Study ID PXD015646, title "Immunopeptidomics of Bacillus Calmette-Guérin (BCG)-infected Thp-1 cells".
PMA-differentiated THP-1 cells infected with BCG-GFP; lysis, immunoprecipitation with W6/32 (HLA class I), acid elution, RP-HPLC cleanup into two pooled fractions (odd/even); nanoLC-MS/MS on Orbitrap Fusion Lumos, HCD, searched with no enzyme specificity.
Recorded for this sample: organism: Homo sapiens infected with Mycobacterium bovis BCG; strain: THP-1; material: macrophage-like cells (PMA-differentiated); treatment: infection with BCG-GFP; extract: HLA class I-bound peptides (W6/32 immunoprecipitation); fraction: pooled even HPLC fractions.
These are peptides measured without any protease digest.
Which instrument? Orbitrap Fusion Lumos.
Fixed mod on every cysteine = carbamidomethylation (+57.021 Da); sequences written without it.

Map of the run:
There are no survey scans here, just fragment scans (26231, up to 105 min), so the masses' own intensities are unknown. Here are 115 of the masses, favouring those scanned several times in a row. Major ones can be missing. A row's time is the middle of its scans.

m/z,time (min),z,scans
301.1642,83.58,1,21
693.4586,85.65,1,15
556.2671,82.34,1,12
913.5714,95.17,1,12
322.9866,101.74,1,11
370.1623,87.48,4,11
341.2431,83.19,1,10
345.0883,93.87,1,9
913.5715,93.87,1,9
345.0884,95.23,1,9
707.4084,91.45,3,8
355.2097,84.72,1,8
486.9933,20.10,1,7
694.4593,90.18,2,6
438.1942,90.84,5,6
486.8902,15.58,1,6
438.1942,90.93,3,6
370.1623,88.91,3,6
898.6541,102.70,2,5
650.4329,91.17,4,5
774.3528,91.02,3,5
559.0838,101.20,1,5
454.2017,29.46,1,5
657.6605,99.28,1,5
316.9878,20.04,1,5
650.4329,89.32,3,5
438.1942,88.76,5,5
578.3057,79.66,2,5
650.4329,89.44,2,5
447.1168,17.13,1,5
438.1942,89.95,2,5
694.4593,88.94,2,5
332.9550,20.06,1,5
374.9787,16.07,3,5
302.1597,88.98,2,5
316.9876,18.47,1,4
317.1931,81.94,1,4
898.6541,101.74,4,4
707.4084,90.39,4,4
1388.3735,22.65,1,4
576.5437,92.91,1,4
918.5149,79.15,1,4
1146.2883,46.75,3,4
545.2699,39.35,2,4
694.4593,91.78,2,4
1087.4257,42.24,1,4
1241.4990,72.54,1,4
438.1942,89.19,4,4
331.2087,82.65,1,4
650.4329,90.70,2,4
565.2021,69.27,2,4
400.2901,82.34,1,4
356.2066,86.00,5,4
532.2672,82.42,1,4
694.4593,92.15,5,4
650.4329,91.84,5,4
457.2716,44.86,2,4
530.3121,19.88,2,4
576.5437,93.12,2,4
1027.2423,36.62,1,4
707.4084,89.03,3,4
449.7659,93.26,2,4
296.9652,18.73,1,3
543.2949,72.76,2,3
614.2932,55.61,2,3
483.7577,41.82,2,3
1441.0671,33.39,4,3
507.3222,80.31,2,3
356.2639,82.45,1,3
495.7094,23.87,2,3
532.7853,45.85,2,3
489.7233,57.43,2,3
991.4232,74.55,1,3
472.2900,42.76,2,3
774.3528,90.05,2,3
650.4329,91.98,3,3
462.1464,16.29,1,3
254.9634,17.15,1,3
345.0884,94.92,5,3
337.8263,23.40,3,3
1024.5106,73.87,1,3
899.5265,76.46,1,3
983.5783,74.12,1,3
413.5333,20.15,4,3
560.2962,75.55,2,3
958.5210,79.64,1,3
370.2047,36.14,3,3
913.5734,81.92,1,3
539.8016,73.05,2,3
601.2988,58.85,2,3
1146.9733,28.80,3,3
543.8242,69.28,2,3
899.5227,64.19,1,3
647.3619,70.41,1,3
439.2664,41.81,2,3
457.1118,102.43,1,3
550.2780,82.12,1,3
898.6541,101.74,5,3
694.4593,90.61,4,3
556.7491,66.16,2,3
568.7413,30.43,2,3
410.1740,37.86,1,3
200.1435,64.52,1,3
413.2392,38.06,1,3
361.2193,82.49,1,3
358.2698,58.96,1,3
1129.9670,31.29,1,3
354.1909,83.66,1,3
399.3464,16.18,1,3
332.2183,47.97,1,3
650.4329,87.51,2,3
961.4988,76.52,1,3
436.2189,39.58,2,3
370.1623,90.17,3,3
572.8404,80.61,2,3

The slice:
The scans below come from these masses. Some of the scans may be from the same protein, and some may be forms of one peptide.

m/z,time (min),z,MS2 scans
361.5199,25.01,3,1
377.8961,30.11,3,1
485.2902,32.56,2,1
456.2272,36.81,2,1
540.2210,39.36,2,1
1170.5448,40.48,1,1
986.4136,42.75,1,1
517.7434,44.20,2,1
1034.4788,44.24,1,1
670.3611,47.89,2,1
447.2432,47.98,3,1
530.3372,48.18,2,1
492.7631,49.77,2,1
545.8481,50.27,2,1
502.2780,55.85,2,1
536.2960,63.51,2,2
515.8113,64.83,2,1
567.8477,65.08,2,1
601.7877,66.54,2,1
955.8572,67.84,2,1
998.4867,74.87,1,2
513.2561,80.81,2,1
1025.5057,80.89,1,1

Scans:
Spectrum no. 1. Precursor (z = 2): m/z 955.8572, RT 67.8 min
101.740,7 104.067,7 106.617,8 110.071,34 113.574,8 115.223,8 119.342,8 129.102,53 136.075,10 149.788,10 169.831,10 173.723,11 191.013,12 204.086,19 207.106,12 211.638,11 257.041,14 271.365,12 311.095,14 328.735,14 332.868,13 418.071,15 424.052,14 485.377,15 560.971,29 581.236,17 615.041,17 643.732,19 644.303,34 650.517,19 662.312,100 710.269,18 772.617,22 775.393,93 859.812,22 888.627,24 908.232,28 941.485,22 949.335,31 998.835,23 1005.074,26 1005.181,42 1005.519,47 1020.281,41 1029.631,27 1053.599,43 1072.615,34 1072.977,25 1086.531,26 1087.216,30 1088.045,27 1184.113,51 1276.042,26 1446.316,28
Rank 1: unassigned

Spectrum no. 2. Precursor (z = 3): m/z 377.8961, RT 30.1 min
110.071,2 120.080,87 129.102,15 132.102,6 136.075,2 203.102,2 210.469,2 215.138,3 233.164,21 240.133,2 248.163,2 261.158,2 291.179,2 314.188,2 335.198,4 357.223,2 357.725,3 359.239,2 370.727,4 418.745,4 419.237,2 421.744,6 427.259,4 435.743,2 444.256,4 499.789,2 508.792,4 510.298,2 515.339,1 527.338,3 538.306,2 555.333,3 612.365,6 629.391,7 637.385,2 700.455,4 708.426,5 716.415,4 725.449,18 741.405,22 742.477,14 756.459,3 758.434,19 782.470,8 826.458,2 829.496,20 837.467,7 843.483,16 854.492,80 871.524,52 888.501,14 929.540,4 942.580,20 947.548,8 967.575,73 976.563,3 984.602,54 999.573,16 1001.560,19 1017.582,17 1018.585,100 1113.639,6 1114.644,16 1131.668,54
Rank 1: FIEARRRAL (near certain, 99%)
Marked peaks:
m/z 120.080: immonium F
m/z 132.102: y1
m/z 233.164: a2
m/z 248.163: y6+++
m/z 261.158: b2
m/z 291.179: y7+++
m/z 359.239: y3
m/z 427.259: y7-H2O++
m/z 515.339: y4
m/z 725.449: y6-NH3
m/z 742.477: y6
m/z 854.492: y7-NH3
m/z 871.524: y7
m/z 929.540: b7
m/z 967.575: y8-NH3
m/z 984.602: y8
m/z 1131.668: parent

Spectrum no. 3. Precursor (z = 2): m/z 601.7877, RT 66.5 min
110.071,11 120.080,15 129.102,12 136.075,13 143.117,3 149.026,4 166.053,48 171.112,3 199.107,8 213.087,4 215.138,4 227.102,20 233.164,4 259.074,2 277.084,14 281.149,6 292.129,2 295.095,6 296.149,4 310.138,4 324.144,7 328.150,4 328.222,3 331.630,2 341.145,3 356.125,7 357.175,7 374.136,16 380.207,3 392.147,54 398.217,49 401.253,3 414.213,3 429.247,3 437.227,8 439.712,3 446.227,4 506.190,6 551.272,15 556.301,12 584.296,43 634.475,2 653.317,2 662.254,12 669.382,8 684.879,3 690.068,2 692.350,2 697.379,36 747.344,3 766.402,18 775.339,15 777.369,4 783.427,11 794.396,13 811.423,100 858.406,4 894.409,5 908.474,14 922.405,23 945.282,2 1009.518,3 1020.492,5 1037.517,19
Rank 1: FLHWINPEM(ox) (near certain, 99%)
Marked peaks:
m/z 110.071: immonium H
m/z 120.080: immonium F
m/z 166.053: y1
m/z 199.107: int. PE-CO
m/z 227.102: int. PE
m/z 233.164: a2
m/z 277.084: y2-H2O
m/z 295.095: y2
m/z 296.149: int. HW-CO
m/z 324.144: int. HW
m/z 328.150: y3-CH4SO
m/z 341.145: int. NPE
m/z 374.136: y3-H2O
m/z 380.207: b3-H2O
m/z 392.147: y3
m/z 398.217: b3
m/z 414.213: int. WIN
m/z 437.227: int. LHW
m/z 446.227: b7-NH3++
m/z 506.190: y4
m/z 551.272: int. HWIN
m/z 556.301: a4
m/z 584.296: b4
m/z 669.382: a5
m/z 697.379: b5
m/z 783.427: a6
m/z 794.396: b6-NH3
m/z 811.423: b6
m/z 908.474: b7
m/z 1009.518: a8
m/z 1020.492: b8-NH3
m/z 1037.517: b8

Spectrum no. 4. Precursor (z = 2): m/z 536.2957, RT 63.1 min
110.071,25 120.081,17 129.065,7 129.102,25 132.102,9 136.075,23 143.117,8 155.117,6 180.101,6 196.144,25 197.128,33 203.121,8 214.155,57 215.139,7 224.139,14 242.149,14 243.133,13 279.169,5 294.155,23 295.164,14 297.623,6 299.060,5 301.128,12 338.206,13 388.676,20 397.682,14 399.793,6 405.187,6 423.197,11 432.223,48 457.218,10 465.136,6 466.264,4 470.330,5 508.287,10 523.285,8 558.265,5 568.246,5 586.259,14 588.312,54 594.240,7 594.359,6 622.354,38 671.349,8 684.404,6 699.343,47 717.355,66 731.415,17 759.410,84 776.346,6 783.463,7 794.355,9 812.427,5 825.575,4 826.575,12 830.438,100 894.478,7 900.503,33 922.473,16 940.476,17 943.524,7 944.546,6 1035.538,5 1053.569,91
Rank 1: QILEGVHYL (near certain, 99%)
Marked peaks:
m/z 110.071: immonium H
m/z 132.102: y1
m/z 136.075: immonium Y
m/z 214.155: a2
m/z 215.139: int. LE-CO
m/z 224.139: b2-H2O
m/z 242.149: b2
m/z 243.133: int. LE
m/z 294.155: int. GVH
m/z 295.164: y2
m/z 301.128: int. HY
m/z 338.206: b3-NH3
m/z 423.197: int. EGVH
m/z 432.223: y3
m/z 457.218: int. GVHY
m/z 466.264: b4-H2O
m/z 523.285: b5-H2O
m/z 588.312: y5
m/z 622.354: b6-H2O
m/z 699.343: y6-H2O
m/z 717.355: y6
m/z 759.410: b7-H2O
m/z 812.427: y7-H2O
m/z 830.438: y7
m/z 922.473: b8-H2O
m/z 943.524: y8

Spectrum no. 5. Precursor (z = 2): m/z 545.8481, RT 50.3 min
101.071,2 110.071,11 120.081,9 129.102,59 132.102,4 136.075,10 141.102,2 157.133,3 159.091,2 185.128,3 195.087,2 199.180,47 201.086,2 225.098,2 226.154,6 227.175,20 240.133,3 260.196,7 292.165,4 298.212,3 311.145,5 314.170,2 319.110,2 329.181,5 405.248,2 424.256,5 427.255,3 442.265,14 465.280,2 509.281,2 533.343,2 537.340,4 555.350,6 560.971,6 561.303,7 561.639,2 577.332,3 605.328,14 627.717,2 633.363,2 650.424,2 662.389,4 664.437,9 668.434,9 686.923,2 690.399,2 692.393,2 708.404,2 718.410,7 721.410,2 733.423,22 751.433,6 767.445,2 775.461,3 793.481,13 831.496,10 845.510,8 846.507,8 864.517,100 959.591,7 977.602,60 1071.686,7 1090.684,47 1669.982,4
Rank 1: LLAEKIYKI (near certain, 99%)
Marked peaks:
m/z 132.102: y1
m/z 136.075: immonium Y
m/z 157.133: int. LA-CO
m/z 185.128: int. LA
m/z 199.180: a2
m/z 201.086: int. AE
m/z 227.175: b2
m/z 260.196: y2
m/z 292.165: int. YK
m/z 298.212: b3
m/z 314.170: int. LAE
m/z 329.181: int. AEK
m/z 405.248: y3-H2O
m/z 427.255: b4
m/z 442.265: int. LAEK
m/z 533.343: int. KIYK
m/z 555.350: b5
m/z 650.424: b6-H2O
m/z 664.437: y5
m/z 668.434: b6
m/z 793.481: y6
m/z 831.496: b7
m/z 846.507: y7-H2O
m/z 864.517: y7
m/z 959.591: b8
m/z 977.602: y8
m/z 1090.684: parent

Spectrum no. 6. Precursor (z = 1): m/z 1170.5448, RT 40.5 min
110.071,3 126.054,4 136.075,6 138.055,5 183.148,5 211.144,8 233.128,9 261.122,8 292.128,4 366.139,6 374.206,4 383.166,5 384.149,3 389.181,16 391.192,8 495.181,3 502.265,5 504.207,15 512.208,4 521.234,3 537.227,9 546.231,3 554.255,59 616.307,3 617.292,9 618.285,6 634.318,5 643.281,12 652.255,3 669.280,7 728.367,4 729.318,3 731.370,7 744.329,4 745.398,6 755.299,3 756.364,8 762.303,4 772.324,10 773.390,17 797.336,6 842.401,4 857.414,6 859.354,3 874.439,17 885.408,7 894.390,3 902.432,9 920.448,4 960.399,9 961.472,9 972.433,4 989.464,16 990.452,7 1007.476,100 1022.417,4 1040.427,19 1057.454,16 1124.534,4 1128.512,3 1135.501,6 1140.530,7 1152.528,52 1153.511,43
Rank 1: IPYQDRESY (near certain, 99%)
Marked peaks:
m/z 136.075: immonium Y
m/z 183.148: a2
m/z 211.144: b2
m/z 233.128: int. PY-CO
m/z 261.122: int. PY
m/z 292.128: int. YQ
m/z 374.206: b3
m/z 389.181: int. PYQ
m/z 502.265: b4
m/z 504.207: int. PYQD
m/z 537.227: y4-NH3
m/z 554.255: y4
m/z 617.292: b5
m/z 652.255: y5-NH3
m/z 669.280: y5
m/z 745.398: a6
m/z 756.364: b6-NH3
m/z 773.390: b6
m/z 797.336: y6
m/z 874.439: a7
m/z 885.408: b7-NH3
m/z 902.432: b7
m/z 960.399: y7
m/z 961.472: a8
m/z 972.433: b8-NH3
m/z 989.464: b8
m/z 1040.427: y8-NH3
m/z 1057.454: y8
m/z 1152.528: parent-H2O
m/z 1153.511: parent-NH3

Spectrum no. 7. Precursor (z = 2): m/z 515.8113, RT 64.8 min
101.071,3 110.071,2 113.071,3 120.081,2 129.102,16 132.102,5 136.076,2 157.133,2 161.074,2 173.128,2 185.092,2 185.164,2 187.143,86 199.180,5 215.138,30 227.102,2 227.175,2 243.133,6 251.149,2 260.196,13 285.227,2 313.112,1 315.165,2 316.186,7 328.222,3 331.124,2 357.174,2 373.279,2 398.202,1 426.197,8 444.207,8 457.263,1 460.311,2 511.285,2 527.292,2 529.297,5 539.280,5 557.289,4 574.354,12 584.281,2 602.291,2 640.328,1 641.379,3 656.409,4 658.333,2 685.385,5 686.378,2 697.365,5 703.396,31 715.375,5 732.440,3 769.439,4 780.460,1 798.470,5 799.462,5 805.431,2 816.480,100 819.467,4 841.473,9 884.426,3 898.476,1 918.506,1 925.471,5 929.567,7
Rank 1: TLLENSIKL (near certain, 99%)
Marked peaks:
m/z 132.102: y1
m/z 187.143: a2
m/z 199.180: int. LL-CO
m/z 215.138: b2
m/z 227.175: int. LL
m/z 243.133: int. LE
m/z 260.196: y2
m/z 313.112: int. ENS-H2O
m/z 315.165: int. NSI
m/z 328.222: b3
m/z 331.124: int. ENS
m/z 357.174: int. LEN
m/z 373.279: y3
m/z 444.207: int. LENS
m/z 457.263: b4
m/z 460.311: y4
m/z 574.354: y5
m/z 640.328: b6-H2O
m/z 658.333: b6
m/z 685.385: y6-H2O
m/z 703.396: y6
m/z 798.470: y7-H2O
m/z 816.480: y7
m/z 929.567: y8

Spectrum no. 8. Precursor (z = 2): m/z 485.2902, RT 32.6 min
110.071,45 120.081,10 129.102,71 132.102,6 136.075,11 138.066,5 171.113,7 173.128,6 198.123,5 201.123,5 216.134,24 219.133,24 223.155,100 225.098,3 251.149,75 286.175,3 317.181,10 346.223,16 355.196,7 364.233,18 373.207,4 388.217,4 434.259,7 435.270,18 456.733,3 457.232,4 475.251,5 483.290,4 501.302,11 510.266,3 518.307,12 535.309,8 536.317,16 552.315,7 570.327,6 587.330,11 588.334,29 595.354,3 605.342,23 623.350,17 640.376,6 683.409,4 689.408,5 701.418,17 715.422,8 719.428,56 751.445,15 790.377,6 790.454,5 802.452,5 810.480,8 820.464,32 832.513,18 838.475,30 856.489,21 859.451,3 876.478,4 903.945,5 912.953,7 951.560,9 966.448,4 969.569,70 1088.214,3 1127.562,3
Rank 1: HIIATSKSL (near certain, 99%)
Marked peaks:
m/z 110.071: immonium H
m/z 132.102: y1
m/z 198.123: int. SK-H2O
m/z 201.123: y2-H2O
m/z 216.134: int. SK
m/z 219.133: y2
m/z 223.155: a2
m/z 251.149: b2
m/z 286.175: int. IAT
m/z 317.181: int. TSK
m/z 346.223: b3-H2O
m/z 364.233: b3
m/z 373.207: int. IATS
m/z 388.217: int. ATSK
m/z 434.259: y4
m/z 435.270: b4
m/z 518.307: b5-H2O
m/z 535.309: y5
m/z 536.317: b5
m/z 588.334: y6-H2O
m/z 595.354: a6
m/z 605.342: b6-H2O
m/z 623.350: b6
m/z 701.418: y7-H2O
m/z 719.428: y7
m/z 751.445: b7
m/z 810.480: a8
m/z 820.464: b8-H2O
m/z 832.513: y8
m/z 838.475: b8
m/z 969.569: parent

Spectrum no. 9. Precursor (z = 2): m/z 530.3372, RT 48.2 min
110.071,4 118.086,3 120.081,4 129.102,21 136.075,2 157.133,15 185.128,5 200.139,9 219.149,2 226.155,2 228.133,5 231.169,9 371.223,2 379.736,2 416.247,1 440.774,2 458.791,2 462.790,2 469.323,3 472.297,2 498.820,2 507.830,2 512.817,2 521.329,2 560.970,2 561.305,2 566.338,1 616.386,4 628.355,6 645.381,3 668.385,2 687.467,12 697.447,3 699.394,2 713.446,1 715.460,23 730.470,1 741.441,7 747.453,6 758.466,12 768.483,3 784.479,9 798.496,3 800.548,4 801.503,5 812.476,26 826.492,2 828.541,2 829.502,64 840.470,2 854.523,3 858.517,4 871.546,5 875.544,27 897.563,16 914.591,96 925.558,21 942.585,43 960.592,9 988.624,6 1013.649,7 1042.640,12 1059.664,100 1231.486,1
Rank 1: ALKRFVNLV (near certain, 99%)
Marked peaks:
m/z 118.086: y1
m/z 120.081: immonium F
m/z 157.133: a2
m/z 185.128: b2
m/z 200.139: int. NL-CO
m/z 228.133: int. NL
m/z 231.169: y2
m/z 462.790: b8-H2O++
m/z 469.323: b4
m/z 521.329: parent-H2O++
m/z 616.386: b5
m/z 687.467: a6
m/z 697.447: b6-H2O
m/z 715.460: b6
m/z 747.453: y6
m/z 801.503: a7
m/z 812.476: b7-NH3
m/z 829.502: b7
m/z 858.517: y7-NH3
m/z 875.544: y7
m/z 914.591: a8
m/z 925.558: b8-NH3
m/z 942.585: b8
m/z 988.624: y8
m/z 1059.664: parent

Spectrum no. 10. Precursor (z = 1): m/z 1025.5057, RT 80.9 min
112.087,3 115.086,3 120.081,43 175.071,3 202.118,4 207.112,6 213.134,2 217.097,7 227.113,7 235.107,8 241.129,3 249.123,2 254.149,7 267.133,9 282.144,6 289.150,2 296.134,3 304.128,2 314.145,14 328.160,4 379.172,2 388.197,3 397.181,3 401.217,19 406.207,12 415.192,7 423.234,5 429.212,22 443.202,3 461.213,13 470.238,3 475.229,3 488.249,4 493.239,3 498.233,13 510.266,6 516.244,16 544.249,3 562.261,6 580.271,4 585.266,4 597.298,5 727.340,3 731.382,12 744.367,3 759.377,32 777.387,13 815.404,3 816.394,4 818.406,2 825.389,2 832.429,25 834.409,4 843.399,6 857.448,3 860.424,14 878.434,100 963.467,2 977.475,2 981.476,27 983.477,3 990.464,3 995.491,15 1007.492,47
Rank 1: (pyro)-QGIFSSRTF (near certain, 99%)
Marked peaks:
m/z 112.087: immonium R-NH3
m/z 120.081: immonium F
m/z 175.071: int. SS
m/z 207.112: int. FS-CO
m/z 217.097: int. FS-H2O
m/z 235.107: int. FS
m/z 249.123: y2-H2O
m/z 254.149: a3
m/z 267.133: y2
m/z 282.144: b3
m/z 401.217: a4
m/z 423.234: y3
m/z 429.212: b4
m/z 488.249: a5
m/z 493.239: y4-NH3
m/z 498.233: b5-H2O
m/z 510.266: y4
m/z 516.244: b5
m/z 580.271: y5-NH3
m/z 585.266: b6-H2O
m/z 597.298: y5
m/z 727.340: y6-NH3
m/z 731.382: a7
m/z 744.367: y6
m/z 759.377: b7
m/z 832.429: a8
m/z 843.399: b8-NH3
m/z 857.448: y7
m/z 860.424: b8
m/z 1007.492: parent-H2O

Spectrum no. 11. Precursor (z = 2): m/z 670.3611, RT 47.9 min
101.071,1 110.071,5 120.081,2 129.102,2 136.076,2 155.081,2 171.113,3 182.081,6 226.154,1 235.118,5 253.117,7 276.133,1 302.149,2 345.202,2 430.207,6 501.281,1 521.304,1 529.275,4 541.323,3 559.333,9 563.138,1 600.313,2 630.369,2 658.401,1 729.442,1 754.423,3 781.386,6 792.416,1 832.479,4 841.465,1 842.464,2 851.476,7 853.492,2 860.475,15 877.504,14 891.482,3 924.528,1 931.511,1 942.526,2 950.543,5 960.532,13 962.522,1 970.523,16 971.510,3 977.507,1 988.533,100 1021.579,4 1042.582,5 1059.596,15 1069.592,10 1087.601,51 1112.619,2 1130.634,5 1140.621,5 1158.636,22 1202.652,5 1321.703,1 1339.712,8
Rank 1: HPKPVPGFQVAY (near certain, 99%)
Marked peaks:
m/z 101.071: immonium Q
m/z 110.071: immonium H
m/z 120.081: immonium F
m/z 136.076: immonium Y
m/z 155.081: int. PG
m/z 171.113: int. VA
m/z 182.081: y1
m/z 226.154: int. PK
m/z 235.118: b2
m/z 253.117: y2
m/z 276.133: int. FQ
m/z 302.149: int. PGF
m/z 345.202: b3-H2O
m/z 430.207: int. PGFQ
m/z 529.275: int. PGFQV
m/z 541.323: b5-H2O
m/z 559.333: b5
m/z 600.313: int. PGFQVA
m/z 781.386: y7
m/z 832.479: a8
m/z 842.464: b8-H2O
m/z 860.475: b8
m/z 960.532: a9
m/z 970.523: b9-H2O
m/z 971.510: b9-NH3
m/z 977.507: y9
m/z 988.533: b9
m/z 1069.592: b10-H2O
m/z 1087.601: b10
m/z 1140.621: b11-H2O
m/z 1158.636: b11
m/z 1202.652: y11
m/z 1339.712: parent

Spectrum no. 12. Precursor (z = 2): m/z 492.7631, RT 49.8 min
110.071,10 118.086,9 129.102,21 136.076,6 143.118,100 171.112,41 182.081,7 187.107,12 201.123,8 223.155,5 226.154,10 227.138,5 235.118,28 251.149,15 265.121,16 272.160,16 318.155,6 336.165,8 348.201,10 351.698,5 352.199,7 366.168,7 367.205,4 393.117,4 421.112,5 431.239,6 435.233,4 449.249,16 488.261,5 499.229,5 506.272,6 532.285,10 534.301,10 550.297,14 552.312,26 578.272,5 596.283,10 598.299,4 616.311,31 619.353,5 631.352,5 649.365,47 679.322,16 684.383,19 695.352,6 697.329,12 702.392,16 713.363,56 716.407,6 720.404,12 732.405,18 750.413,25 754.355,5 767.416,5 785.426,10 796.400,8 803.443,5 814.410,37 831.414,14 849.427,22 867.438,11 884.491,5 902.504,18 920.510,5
Rank 1: GLTPHLTM(ox)V (near certain, 99%)
Marked peaks:
m/z 110.071: immonium H
m/z 118.086: y1
m/z 143.118: a2
m/z 171.112: b2
m/z 201.123: y2-CH4SO
m/z 223.155: int. HL-CO
m/z 235.118: int. PH
m/z 251.149: int. HL
m/z 265.121: y2
m/z 272.160: b3
m/z 318.155: int. TPH-H2O
m/z 336.165: int. TPH
m/z 348.201: int. PHL
m/z 351.698: b7-H2O++
m/z 352.199: int. HLT
m/z 366.168: y3
m/z 449.249: int. LTPH
m/z 488.261: b5-H2O
m/z 499.229: int. HLTM(ox)
m/z 506.272: b5
m/z 552.312: y5-CH4SO
m/z 596.283: int. PHLTM(ox)
m/z 598.299: y5-H2O
m/z 616.311: y5
m/z 619.353: b6
m/z 649.365: y6-CH4SO
m/z 695.352: y6-H2O
m/z 702.392: b7-H2O
m/z 713.363: y6
m/z 720.404: b7
m/z 750.413: y7-CH4SO
m/z 796.400: y7-H2O
m/z 803.443: b8-CH4SO
m/z 814.410: y7
m/z 849.427: b8-H2O
m/z 867.438: b8

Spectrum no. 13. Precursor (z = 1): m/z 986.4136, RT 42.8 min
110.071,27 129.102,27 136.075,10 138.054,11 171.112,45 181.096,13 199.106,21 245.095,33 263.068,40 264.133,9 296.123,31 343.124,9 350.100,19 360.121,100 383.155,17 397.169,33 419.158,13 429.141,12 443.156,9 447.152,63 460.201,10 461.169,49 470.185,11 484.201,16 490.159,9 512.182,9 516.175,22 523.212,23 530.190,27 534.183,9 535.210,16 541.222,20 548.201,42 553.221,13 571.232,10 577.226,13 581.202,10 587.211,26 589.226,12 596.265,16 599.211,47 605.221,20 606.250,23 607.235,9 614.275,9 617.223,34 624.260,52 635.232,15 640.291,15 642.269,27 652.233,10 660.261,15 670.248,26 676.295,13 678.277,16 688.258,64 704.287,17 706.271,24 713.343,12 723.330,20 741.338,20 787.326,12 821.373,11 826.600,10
Rank 1: TPM(ox)DSSAVY (near certain, 99%)
Marked peaks:
m/z 136.075: immonium Y
m/z 171.112: a2
m/z 199.106: b2
m/z 350.100: int. M(ox)DS
m/z 360.121: int. PM(ox)D
m/z 397.169: b4-CH4SO
m/z 443.156: b4-H2O
m/z 447.152: int. PM(ox)DS
m/z 461.169: b4
m/z 484.201: b5-CH4SO
m/z 530.190: b5-H2O
m/z 534.183: int. PM(ox)DSS
m/z 548.201: b5
m/z 571.232: b6-CH4SO
m/z 605.221: int. PM(ox)DSSA
m/z 607.235: a6
m/z 617.223: b6-H2O
m/z 635.232: b6
m/z 642.269: b7-CH4SO
m/z 678.277: a7
m/z 688.258: b7-H2O
m/z 706.271: b7
m/z 741.338: b8-CH4SO
m/z 787.326: b8-H2O

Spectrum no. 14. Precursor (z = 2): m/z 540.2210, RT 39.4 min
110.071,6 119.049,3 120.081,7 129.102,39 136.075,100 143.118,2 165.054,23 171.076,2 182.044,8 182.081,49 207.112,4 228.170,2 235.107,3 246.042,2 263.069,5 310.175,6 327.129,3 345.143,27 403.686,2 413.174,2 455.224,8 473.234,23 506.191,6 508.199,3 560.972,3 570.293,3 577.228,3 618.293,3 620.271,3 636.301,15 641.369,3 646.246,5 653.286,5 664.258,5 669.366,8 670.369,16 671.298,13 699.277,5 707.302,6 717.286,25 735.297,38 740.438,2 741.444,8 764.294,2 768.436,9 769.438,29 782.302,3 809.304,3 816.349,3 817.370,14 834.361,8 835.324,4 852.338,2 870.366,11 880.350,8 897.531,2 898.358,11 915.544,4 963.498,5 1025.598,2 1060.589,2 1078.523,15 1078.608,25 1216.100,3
Rank 1: DM(ox)KDGTAYY (near certain, 99%)
Marked peaks:
m/z 136.075: immonium Y
m/z 182.081: y1
m/z 207.112: int. AY-CO
m/z 235.107: int. AY
m/z 263.069: b2
m/z 345.143: y2
m/z 506.191: b4
m/z 646.246: b6-H2O
m/z 664.258: b6
m/z 671.298: b7-CH4SO
m/z 707.302: a7
m/z 717.286: b7-H2O
m/z 735.297: b7
m/z 817.370: y7
m/z 834.361: b8-CH4SO
m/z 870.366: a8
m/z 880.350: b8-H2O
m/z 898.358: b8

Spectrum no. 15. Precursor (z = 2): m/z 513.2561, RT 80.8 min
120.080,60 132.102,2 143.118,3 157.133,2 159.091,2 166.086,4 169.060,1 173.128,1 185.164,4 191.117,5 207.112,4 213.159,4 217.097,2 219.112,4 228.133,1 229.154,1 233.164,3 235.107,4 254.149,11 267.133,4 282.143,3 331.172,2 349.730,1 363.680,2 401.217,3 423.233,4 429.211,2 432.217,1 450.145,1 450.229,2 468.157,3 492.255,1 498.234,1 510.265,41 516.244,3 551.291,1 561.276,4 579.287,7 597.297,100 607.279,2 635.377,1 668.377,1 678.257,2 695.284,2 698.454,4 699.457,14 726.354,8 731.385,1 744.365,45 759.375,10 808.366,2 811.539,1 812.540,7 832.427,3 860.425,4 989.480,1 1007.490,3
The same neutral mass as scan 10, in a different charge state and at about the same time. The peaks in common include scan 10's b5, b7, b8, y2, y3, y4, y5 and y6.
Rank 1: (pyro)-QGIFSSRTF (near certain, 99%)
Marked peaks:
m/z 120.080: immonium F
m/z 166.086: y1
m/z 169.060: b2
m/z 207.112: int. FS-CO
m/z 217.097: int. FS-H2O
m/z 235.107: int. FS
m/z 254.149: a3
m/z 267.133: y2
m/z 282.143: b3
m/z 331.172: int. SSR
m/z 363.680: y6-H2O++
m/z 401.217: a4
m/z 423.233: y3
m/z 429.211: b4
m/z 432.217: int. SSRT
m/z 492.255: y4-H2O
m/z 498.234: b5-H2O
m/z 510.265: y4
m/z 516.244: b5
m/z 579.287: y5-H2O
m/z 597.297: y5
m/z 726.354: y6-H2O
m/z 731.385: a7
m/z 744.365: y6
m/z 759.375: b7
m/z 832.427: a8
m/z 860.425: b8

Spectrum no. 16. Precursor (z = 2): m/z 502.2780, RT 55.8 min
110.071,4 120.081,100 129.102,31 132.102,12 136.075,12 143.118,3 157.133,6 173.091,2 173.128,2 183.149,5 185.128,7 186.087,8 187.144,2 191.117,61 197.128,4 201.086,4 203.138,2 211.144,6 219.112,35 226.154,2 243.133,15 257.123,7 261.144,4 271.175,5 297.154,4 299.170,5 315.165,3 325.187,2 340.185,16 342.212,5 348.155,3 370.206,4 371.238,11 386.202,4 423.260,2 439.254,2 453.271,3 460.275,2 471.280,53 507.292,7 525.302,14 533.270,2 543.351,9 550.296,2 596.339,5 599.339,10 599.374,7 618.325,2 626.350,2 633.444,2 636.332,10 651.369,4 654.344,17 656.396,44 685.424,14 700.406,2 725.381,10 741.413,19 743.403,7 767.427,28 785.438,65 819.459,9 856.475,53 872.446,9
Rank 1: FAEGKPLEL (near certain, 99%)
Marked peaks:
m/z 120.081: immonium F
m/z 132.102: y1
m/z 173.091: int. AE-CO
m/z 183.149: int. PL-CO
m/z 191.117: a2
m/z 201.086: int. AE
m/z 211.144: int. PL
m/z 219.112: b2
m/z 226.154: int. KP
m/z 243.133: y2-H2O
m/z 261.144: y2
m/z 297.154: int. EGK-H2O
m/z 315.165: int. EGK
m/z 340.185: int. PLE
m/z 348.155: b3
m/z 386.202: int. AEGK
m/z 453.271: y4-H2O
m/z 471.280: y4
m/z 533.270: b5
m/z 599.374: y5
m/z 656.396: y6
m/z 743.403: b7
m/z 767.427: y7-H2O
m/z 785.438: y7
m/z 856.475: y8
m/z 872.446: b8

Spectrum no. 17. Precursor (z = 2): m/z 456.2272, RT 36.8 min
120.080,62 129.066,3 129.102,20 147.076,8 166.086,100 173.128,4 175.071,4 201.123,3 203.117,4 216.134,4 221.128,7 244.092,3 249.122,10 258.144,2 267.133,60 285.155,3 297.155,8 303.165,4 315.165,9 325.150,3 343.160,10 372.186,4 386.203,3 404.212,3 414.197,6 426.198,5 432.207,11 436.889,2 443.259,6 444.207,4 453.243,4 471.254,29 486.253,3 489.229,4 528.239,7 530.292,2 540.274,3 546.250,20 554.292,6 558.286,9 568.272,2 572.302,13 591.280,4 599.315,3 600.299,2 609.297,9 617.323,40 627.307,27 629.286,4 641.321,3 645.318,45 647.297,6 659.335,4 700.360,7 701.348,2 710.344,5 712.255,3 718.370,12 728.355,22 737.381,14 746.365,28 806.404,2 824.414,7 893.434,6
Rank 1: SSKEGGVTF (near certain, 99%)
Marked peaks:
m/z 120.080: immonium F
m/z 147.076: a2
m/z 166.086: y1
m/z 173.128: int. VT-CO
m/z 175.071: b2
m/z 201.123: int. VT
m/z 216.134: int. SK
m/z 244.092: int. EGG
m/z 249.122: y2-H2O
m/z 258.144: int. KE
m/z 267.133: y2
m/z 285.155: b3-H2O
m/z 297.155: int. KEG-H2O
m/z 303.165: b3
m/z 315.165: int. KEG
m/z 343.160: int. EGGV
m/z 372.186: int. KEGG
m/z 404.212: a4
m/z 414.197: b4-H2O
m/z 432.207: b4
m/z 489.229: b5
m/z 528.239: b6-H2O
m/z 546.250: b6
m/z 591.280: y6-H2O
m/z 617.323: a7
m/z 627.307: b7-H2O
m/z 645.318: b7
m/z 718.370: a8
m/z 728.355: b8-H2O
m/z 737.381: y7
m/z 746.365: b8
m/z 806.404: y8-H2O
m/z 824.414: y8

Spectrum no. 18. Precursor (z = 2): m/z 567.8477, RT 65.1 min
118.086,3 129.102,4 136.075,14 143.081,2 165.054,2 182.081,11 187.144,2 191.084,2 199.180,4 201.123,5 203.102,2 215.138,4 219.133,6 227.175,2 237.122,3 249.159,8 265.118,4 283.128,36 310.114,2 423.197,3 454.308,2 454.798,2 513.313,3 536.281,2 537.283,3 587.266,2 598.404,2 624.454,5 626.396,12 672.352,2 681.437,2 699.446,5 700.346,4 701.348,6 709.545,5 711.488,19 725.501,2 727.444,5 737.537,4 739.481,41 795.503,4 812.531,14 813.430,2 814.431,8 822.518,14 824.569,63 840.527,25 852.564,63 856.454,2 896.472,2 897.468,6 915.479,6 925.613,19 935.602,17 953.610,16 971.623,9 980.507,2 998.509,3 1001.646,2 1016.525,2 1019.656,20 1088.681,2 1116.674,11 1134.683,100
Rank 1: DLRKILITY (near certain, 99%)
Marked peaks:
m/z 136.075: immonium Y
m/z 182.081: y1
m/z 201.123: a2
m/z 265.118: y2-H2O
m/z 283.128: y2
m/z 513.313: b4
m/z 598.404: a5
m/z 626.396: b5
m/z 711.488: a6
m/z 739.481: b6
m/z 824.569: a7
m/z 852.564: b7
m/z 925.613: a8
m/z 935.602: b8-H2O
m/z 953.610: b8
m/z 1001.646: y8-H2O
m/z 1019.656: y8
m/z 1134.683: parent

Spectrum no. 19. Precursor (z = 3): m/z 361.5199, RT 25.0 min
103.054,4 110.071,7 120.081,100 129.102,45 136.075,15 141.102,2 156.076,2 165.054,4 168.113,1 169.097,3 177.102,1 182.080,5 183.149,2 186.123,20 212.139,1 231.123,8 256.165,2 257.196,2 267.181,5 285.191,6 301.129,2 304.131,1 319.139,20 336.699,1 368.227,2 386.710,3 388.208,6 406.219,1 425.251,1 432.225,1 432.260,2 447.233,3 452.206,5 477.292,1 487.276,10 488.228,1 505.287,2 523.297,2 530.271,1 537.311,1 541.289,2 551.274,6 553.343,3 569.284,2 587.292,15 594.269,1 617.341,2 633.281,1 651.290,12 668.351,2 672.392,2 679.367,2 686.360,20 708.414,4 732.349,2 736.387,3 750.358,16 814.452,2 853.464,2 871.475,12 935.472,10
Rank 1: FGKVGM(ox)KHY (near certain, 99%)
Marked peaks:
m/z 110.071: immonium H
m/z 120.081: immonium F
m/z 136.075: immonium Y
m/z 177.102: a2
m/z 182.080: y1
m/z 186.123: int. GK
m/z 285.191: int. GKV
m/z 301.129: y2-H2O
m/z 304.131: int. VGM(ox)
m/z 319.139: y2
m/z 432.225: int. KVGM(ox)
m/z 432.260: b4
m/z 447.233: y3
m/z 530.271: y4-CH4SO
m/z 587.292: y5-CH4SO
m/z 594.269: y4
m/z 651.290: y5
m/z 686.360: y6-CH4SO
m/z 750.358: y6
m/z 814.452: y7-CH4SO
m/z 871.475: y8-CH4SO
m/z 935.472: y8

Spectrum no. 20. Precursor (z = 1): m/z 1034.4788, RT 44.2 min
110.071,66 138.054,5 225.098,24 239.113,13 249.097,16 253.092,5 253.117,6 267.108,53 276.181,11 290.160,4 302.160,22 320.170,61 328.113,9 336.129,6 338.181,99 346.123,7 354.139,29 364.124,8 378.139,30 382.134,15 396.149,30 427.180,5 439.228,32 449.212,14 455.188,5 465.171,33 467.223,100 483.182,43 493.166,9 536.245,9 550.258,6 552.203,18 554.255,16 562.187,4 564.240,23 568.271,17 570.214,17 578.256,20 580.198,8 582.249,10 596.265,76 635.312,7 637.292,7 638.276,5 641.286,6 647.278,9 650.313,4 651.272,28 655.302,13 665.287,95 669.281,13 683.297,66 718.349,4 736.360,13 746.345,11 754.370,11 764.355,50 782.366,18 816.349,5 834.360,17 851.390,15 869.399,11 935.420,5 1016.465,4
Rank 1: LSHEESVSF (near certain, 99%)
Marked peaks:
m/z 110.071: immonium H
m/z 225.098: int. SH
m/z 239.113: int. HE-CO
m/z 249.097: int. HE-H2O
m/z 253.117: y2
m/z 267.108: int. HE
m/z 328.113: int. EES-H2O
m/z 336.129: int. SHE-H2O
m/z 338.181: b3
m/z 346.123: int. EES
m/z 354.139: int. SHE
m/z 378.139: int. HEE-H2O
m/z 396.149: int. HEE
m/z 439.228: a4
m/z 449.212: b4-H2O
m/z 467.223: b4
m/z 483.182: int. SHEE
m/z 568.271: a5
m/z 578.256: b5-H2O
m/z 596.265: b5
m/z 655.302: a6
m/z 665.287: b6-H2O
m/z 683.297: b6
m/z 754.370: a7
m/z 764.355: b7-H2O
m/z 782.366: b7
m/z 816.349: y7-H2O
m/z 834.360: y7
m/z 851.390: b8-H2O
m/z 869.399: b8
m/z 1016.465: parent-H2O

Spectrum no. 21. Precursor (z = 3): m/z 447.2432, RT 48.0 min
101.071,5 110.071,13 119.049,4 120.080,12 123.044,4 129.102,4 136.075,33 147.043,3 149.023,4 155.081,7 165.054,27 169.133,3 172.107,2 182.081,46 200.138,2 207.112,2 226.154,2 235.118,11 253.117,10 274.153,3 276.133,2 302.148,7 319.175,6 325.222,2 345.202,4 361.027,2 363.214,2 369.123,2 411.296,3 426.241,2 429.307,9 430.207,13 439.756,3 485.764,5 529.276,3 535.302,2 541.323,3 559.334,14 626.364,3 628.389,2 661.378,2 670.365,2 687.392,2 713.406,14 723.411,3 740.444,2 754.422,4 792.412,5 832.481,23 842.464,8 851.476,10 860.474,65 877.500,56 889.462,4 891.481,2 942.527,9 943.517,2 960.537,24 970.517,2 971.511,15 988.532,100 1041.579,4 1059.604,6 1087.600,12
The same neutral mass as scan 11, in a different charge state and at about the same time. The peaks in common include that scan's b2, b5, b8, b9, b10, y1 and y2.
Rank 1: HPKPVPGFQVAY (near certain, 99%)
Marked peaks:
m/z 101.071: immonium Q
m/z 110.071: immonium H
m/z 120.080: immonium F
m/z 136.075: immonium Y
m/z 155.081: int. PG
m/z 182.081: y1
m/z 226.154: int. PK
m/z 235.118: b2
m/z 253.117: y2
m/z 276.133: int. FQ
m/z 302.148: int. PGF
m/z 325.222: int. KPV
m/z 345.202: b3-H2O
m/z 363.214: b3
m/z 430.207: int. PGFQ
m/z 485.764: b9-H2O++
m/z 529.276: int. PGFQV
m/z 535.302: b10-H2O++
m/z 541.323: b5-H2O
m/z 559.334: b5
m/z 713.406: b7
m/z 832.481: a8
m/z 842.464: b8-H2O
m/z 860.474: b8
m/z 960.537: a9
m/z 970.517: b9-H2O
m/z 971.511: b9-NH3
m/z 988.532: b9
m/z 1059.604: a10
m/z 1087.600: b10

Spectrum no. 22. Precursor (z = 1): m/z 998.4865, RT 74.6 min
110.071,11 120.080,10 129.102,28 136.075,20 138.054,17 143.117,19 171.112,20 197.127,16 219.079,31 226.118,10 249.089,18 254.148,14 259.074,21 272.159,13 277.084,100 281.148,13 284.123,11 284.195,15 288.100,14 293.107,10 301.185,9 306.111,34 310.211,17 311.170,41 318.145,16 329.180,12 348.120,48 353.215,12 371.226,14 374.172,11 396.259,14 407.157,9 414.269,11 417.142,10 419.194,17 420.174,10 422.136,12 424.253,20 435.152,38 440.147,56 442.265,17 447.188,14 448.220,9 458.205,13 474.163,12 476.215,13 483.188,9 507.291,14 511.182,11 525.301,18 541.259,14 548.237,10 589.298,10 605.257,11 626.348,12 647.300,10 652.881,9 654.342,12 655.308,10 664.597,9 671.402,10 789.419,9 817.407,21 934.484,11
Rank 1: GLLSAM(ox)EYV (very likely, 90%)
Marked peaks:
m/z 136.075: immonium Y
m/z 143.117: a2
m/z 171.112: b2
m/z 281.148: y2
m/z 284.195: b3
m/z 353.215: b4-H2O
m/z 371.226: b4
m/z 414.269: a5
m/z 424.253: b5-H2O
m/z 442.265: b5
m/z 525.301: b6-CH4SO
m/z 589.298: b6
m/z 654.342: b7-CH4SO
m/z 817.407: b8-CH4SO
m/z 934.484: parent-CH4SO

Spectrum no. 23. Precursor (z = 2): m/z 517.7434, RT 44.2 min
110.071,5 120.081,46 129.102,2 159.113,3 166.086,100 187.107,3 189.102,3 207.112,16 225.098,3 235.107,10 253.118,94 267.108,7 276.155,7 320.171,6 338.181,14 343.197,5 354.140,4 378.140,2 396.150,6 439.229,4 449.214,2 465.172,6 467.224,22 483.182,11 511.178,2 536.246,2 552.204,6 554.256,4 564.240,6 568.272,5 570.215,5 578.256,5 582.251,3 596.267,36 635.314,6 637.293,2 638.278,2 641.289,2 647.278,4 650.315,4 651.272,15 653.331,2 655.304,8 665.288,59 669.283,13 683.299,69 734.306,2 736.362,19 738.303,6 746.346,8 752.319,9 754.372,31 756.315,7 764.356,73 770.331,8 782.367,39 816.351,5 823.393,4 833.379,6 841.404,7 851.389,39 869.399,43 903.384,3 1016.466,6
Same neutral mass as scan 20, at another charge and at about the same time. Shared peaks include scan 20's b3, b4, b5, b6, b7, b8 and y2.
Rank 1: LSHEESVSF (near certain, 99%)
Marked peaks:
m/z 110.071: immonium H
m/z 120.081: immonium F
m/z 159.113: int. SV-CO
m/z 166.086: y1
m/z 187.107: int. SV
m/z 225.098: int. SH
m/z 235.107: y2-H2O
m/z 253.118: y2
m/z 267.108: int. HE
m/z 320.171: b3-H2O
m/z 338.181: b3
m/z 354.140: int. SHE
m/z 378.140: int. HEE-H2O
m/z 396.150: int. HEE
m/z 439.229: a4
m/z 449.214: b4-H2O
m/z 467.224: b4
m/z 483.182: int. SHEE
m/z 568.272: a5
m/z 578.256: b5-H2O
m/z 596.267: b5
m/z 655.304: a6
m/z 665.288: b6-H2O
m/z 683.299: b6
m/z 754.372: a7
m/z 764.356: b7-H2O
m/z 782.367: b7
m/z 816.351: y7-H2O
m/z 841.404: a8
m/z 851.389: b8-H2O
m/z 869.399: b8
m/z 903.384: y8-H2O

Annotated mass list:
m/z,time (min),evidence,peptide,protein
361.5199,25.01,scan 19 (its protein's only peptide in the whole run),FGKVGM(ox)KHY,RPL27A (rests on one peptide)
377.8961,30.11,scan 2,FIEARRRAL,SNX8
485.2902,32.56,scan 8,HIIATSKSL,HBP1
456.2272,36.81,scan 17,SSKEGGVTF,STAT3
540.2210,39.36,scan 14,DM(ox)KDGTAYY,IQGAP3
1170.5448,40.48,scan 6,IPYQDRESY,ZNF106
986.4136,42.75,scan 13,TPM(ox)DSSAVY,HBP1
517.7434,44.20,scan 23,LSHEESVSF,HBP1
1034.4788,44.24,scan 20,LSHEESVSF,HBP1
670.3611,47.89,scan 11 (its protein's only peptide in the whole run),HPKPVPGFQVAY,RRP7A (rests on one peptide)
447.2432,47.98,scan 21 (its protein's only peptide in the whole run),HPKPVPGFQVAY,RRP7A (rests on one peptide)
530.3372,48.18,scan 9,ALKRFVNLV,SNX8
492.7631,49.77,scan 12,GLTPHLTM(ox)V,PIK3CD
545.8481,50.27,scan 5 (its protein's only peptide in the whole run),LLAEKIYKI,EP300 (or a close relative) (rests on one peptide)
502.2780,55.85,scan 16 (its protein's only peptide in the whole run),FAEGKPLEL,CD101 (rests on one peptide)
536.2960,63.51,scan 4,QILEGVHYL,MAP3K2
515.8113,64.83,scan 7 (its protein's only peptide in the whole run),TLLENSIKL,EEPD1 (rests on one peptide)
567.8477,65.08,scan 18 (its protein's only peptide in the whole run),DLRKILITY,PCNX3 (rests on one peptide)
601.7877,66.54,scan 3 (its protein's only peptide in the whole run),FLHWINPEM(ox),SPATA31F3 (rests on one peptide)
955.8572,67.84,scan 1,unknown,-
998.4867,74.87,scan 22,GLLSAM(ox)EYV,STAT3
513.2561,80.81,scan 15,(pyro)-QGIFSSRTF,SCAMP2
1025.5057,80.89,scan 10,(pyro)-QGIFSSRTF,SCAMP2

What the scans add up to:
- Scans 2 and 9: 2 peptides of Sorting nexin-8 (SNX8, Q9Y5X2, Homo sapiens). These scans cover residues 144-159 of its 465 residues.
- Scans 8, 13, 20 and 23: 3 peptides of HMG box-containing protein 1 (HBP1, O60381, Homo sapiens). These scans cover residues 138-146, 265-273 and 360-368 of its 514 residues.
- Scans 17 and 22: 2 peptides of Signal transducer and activator of transcription 3 (STAT3, P40763, Homo sapiens). These scans cover residues 223-231 and 613-621 of its 770 residues.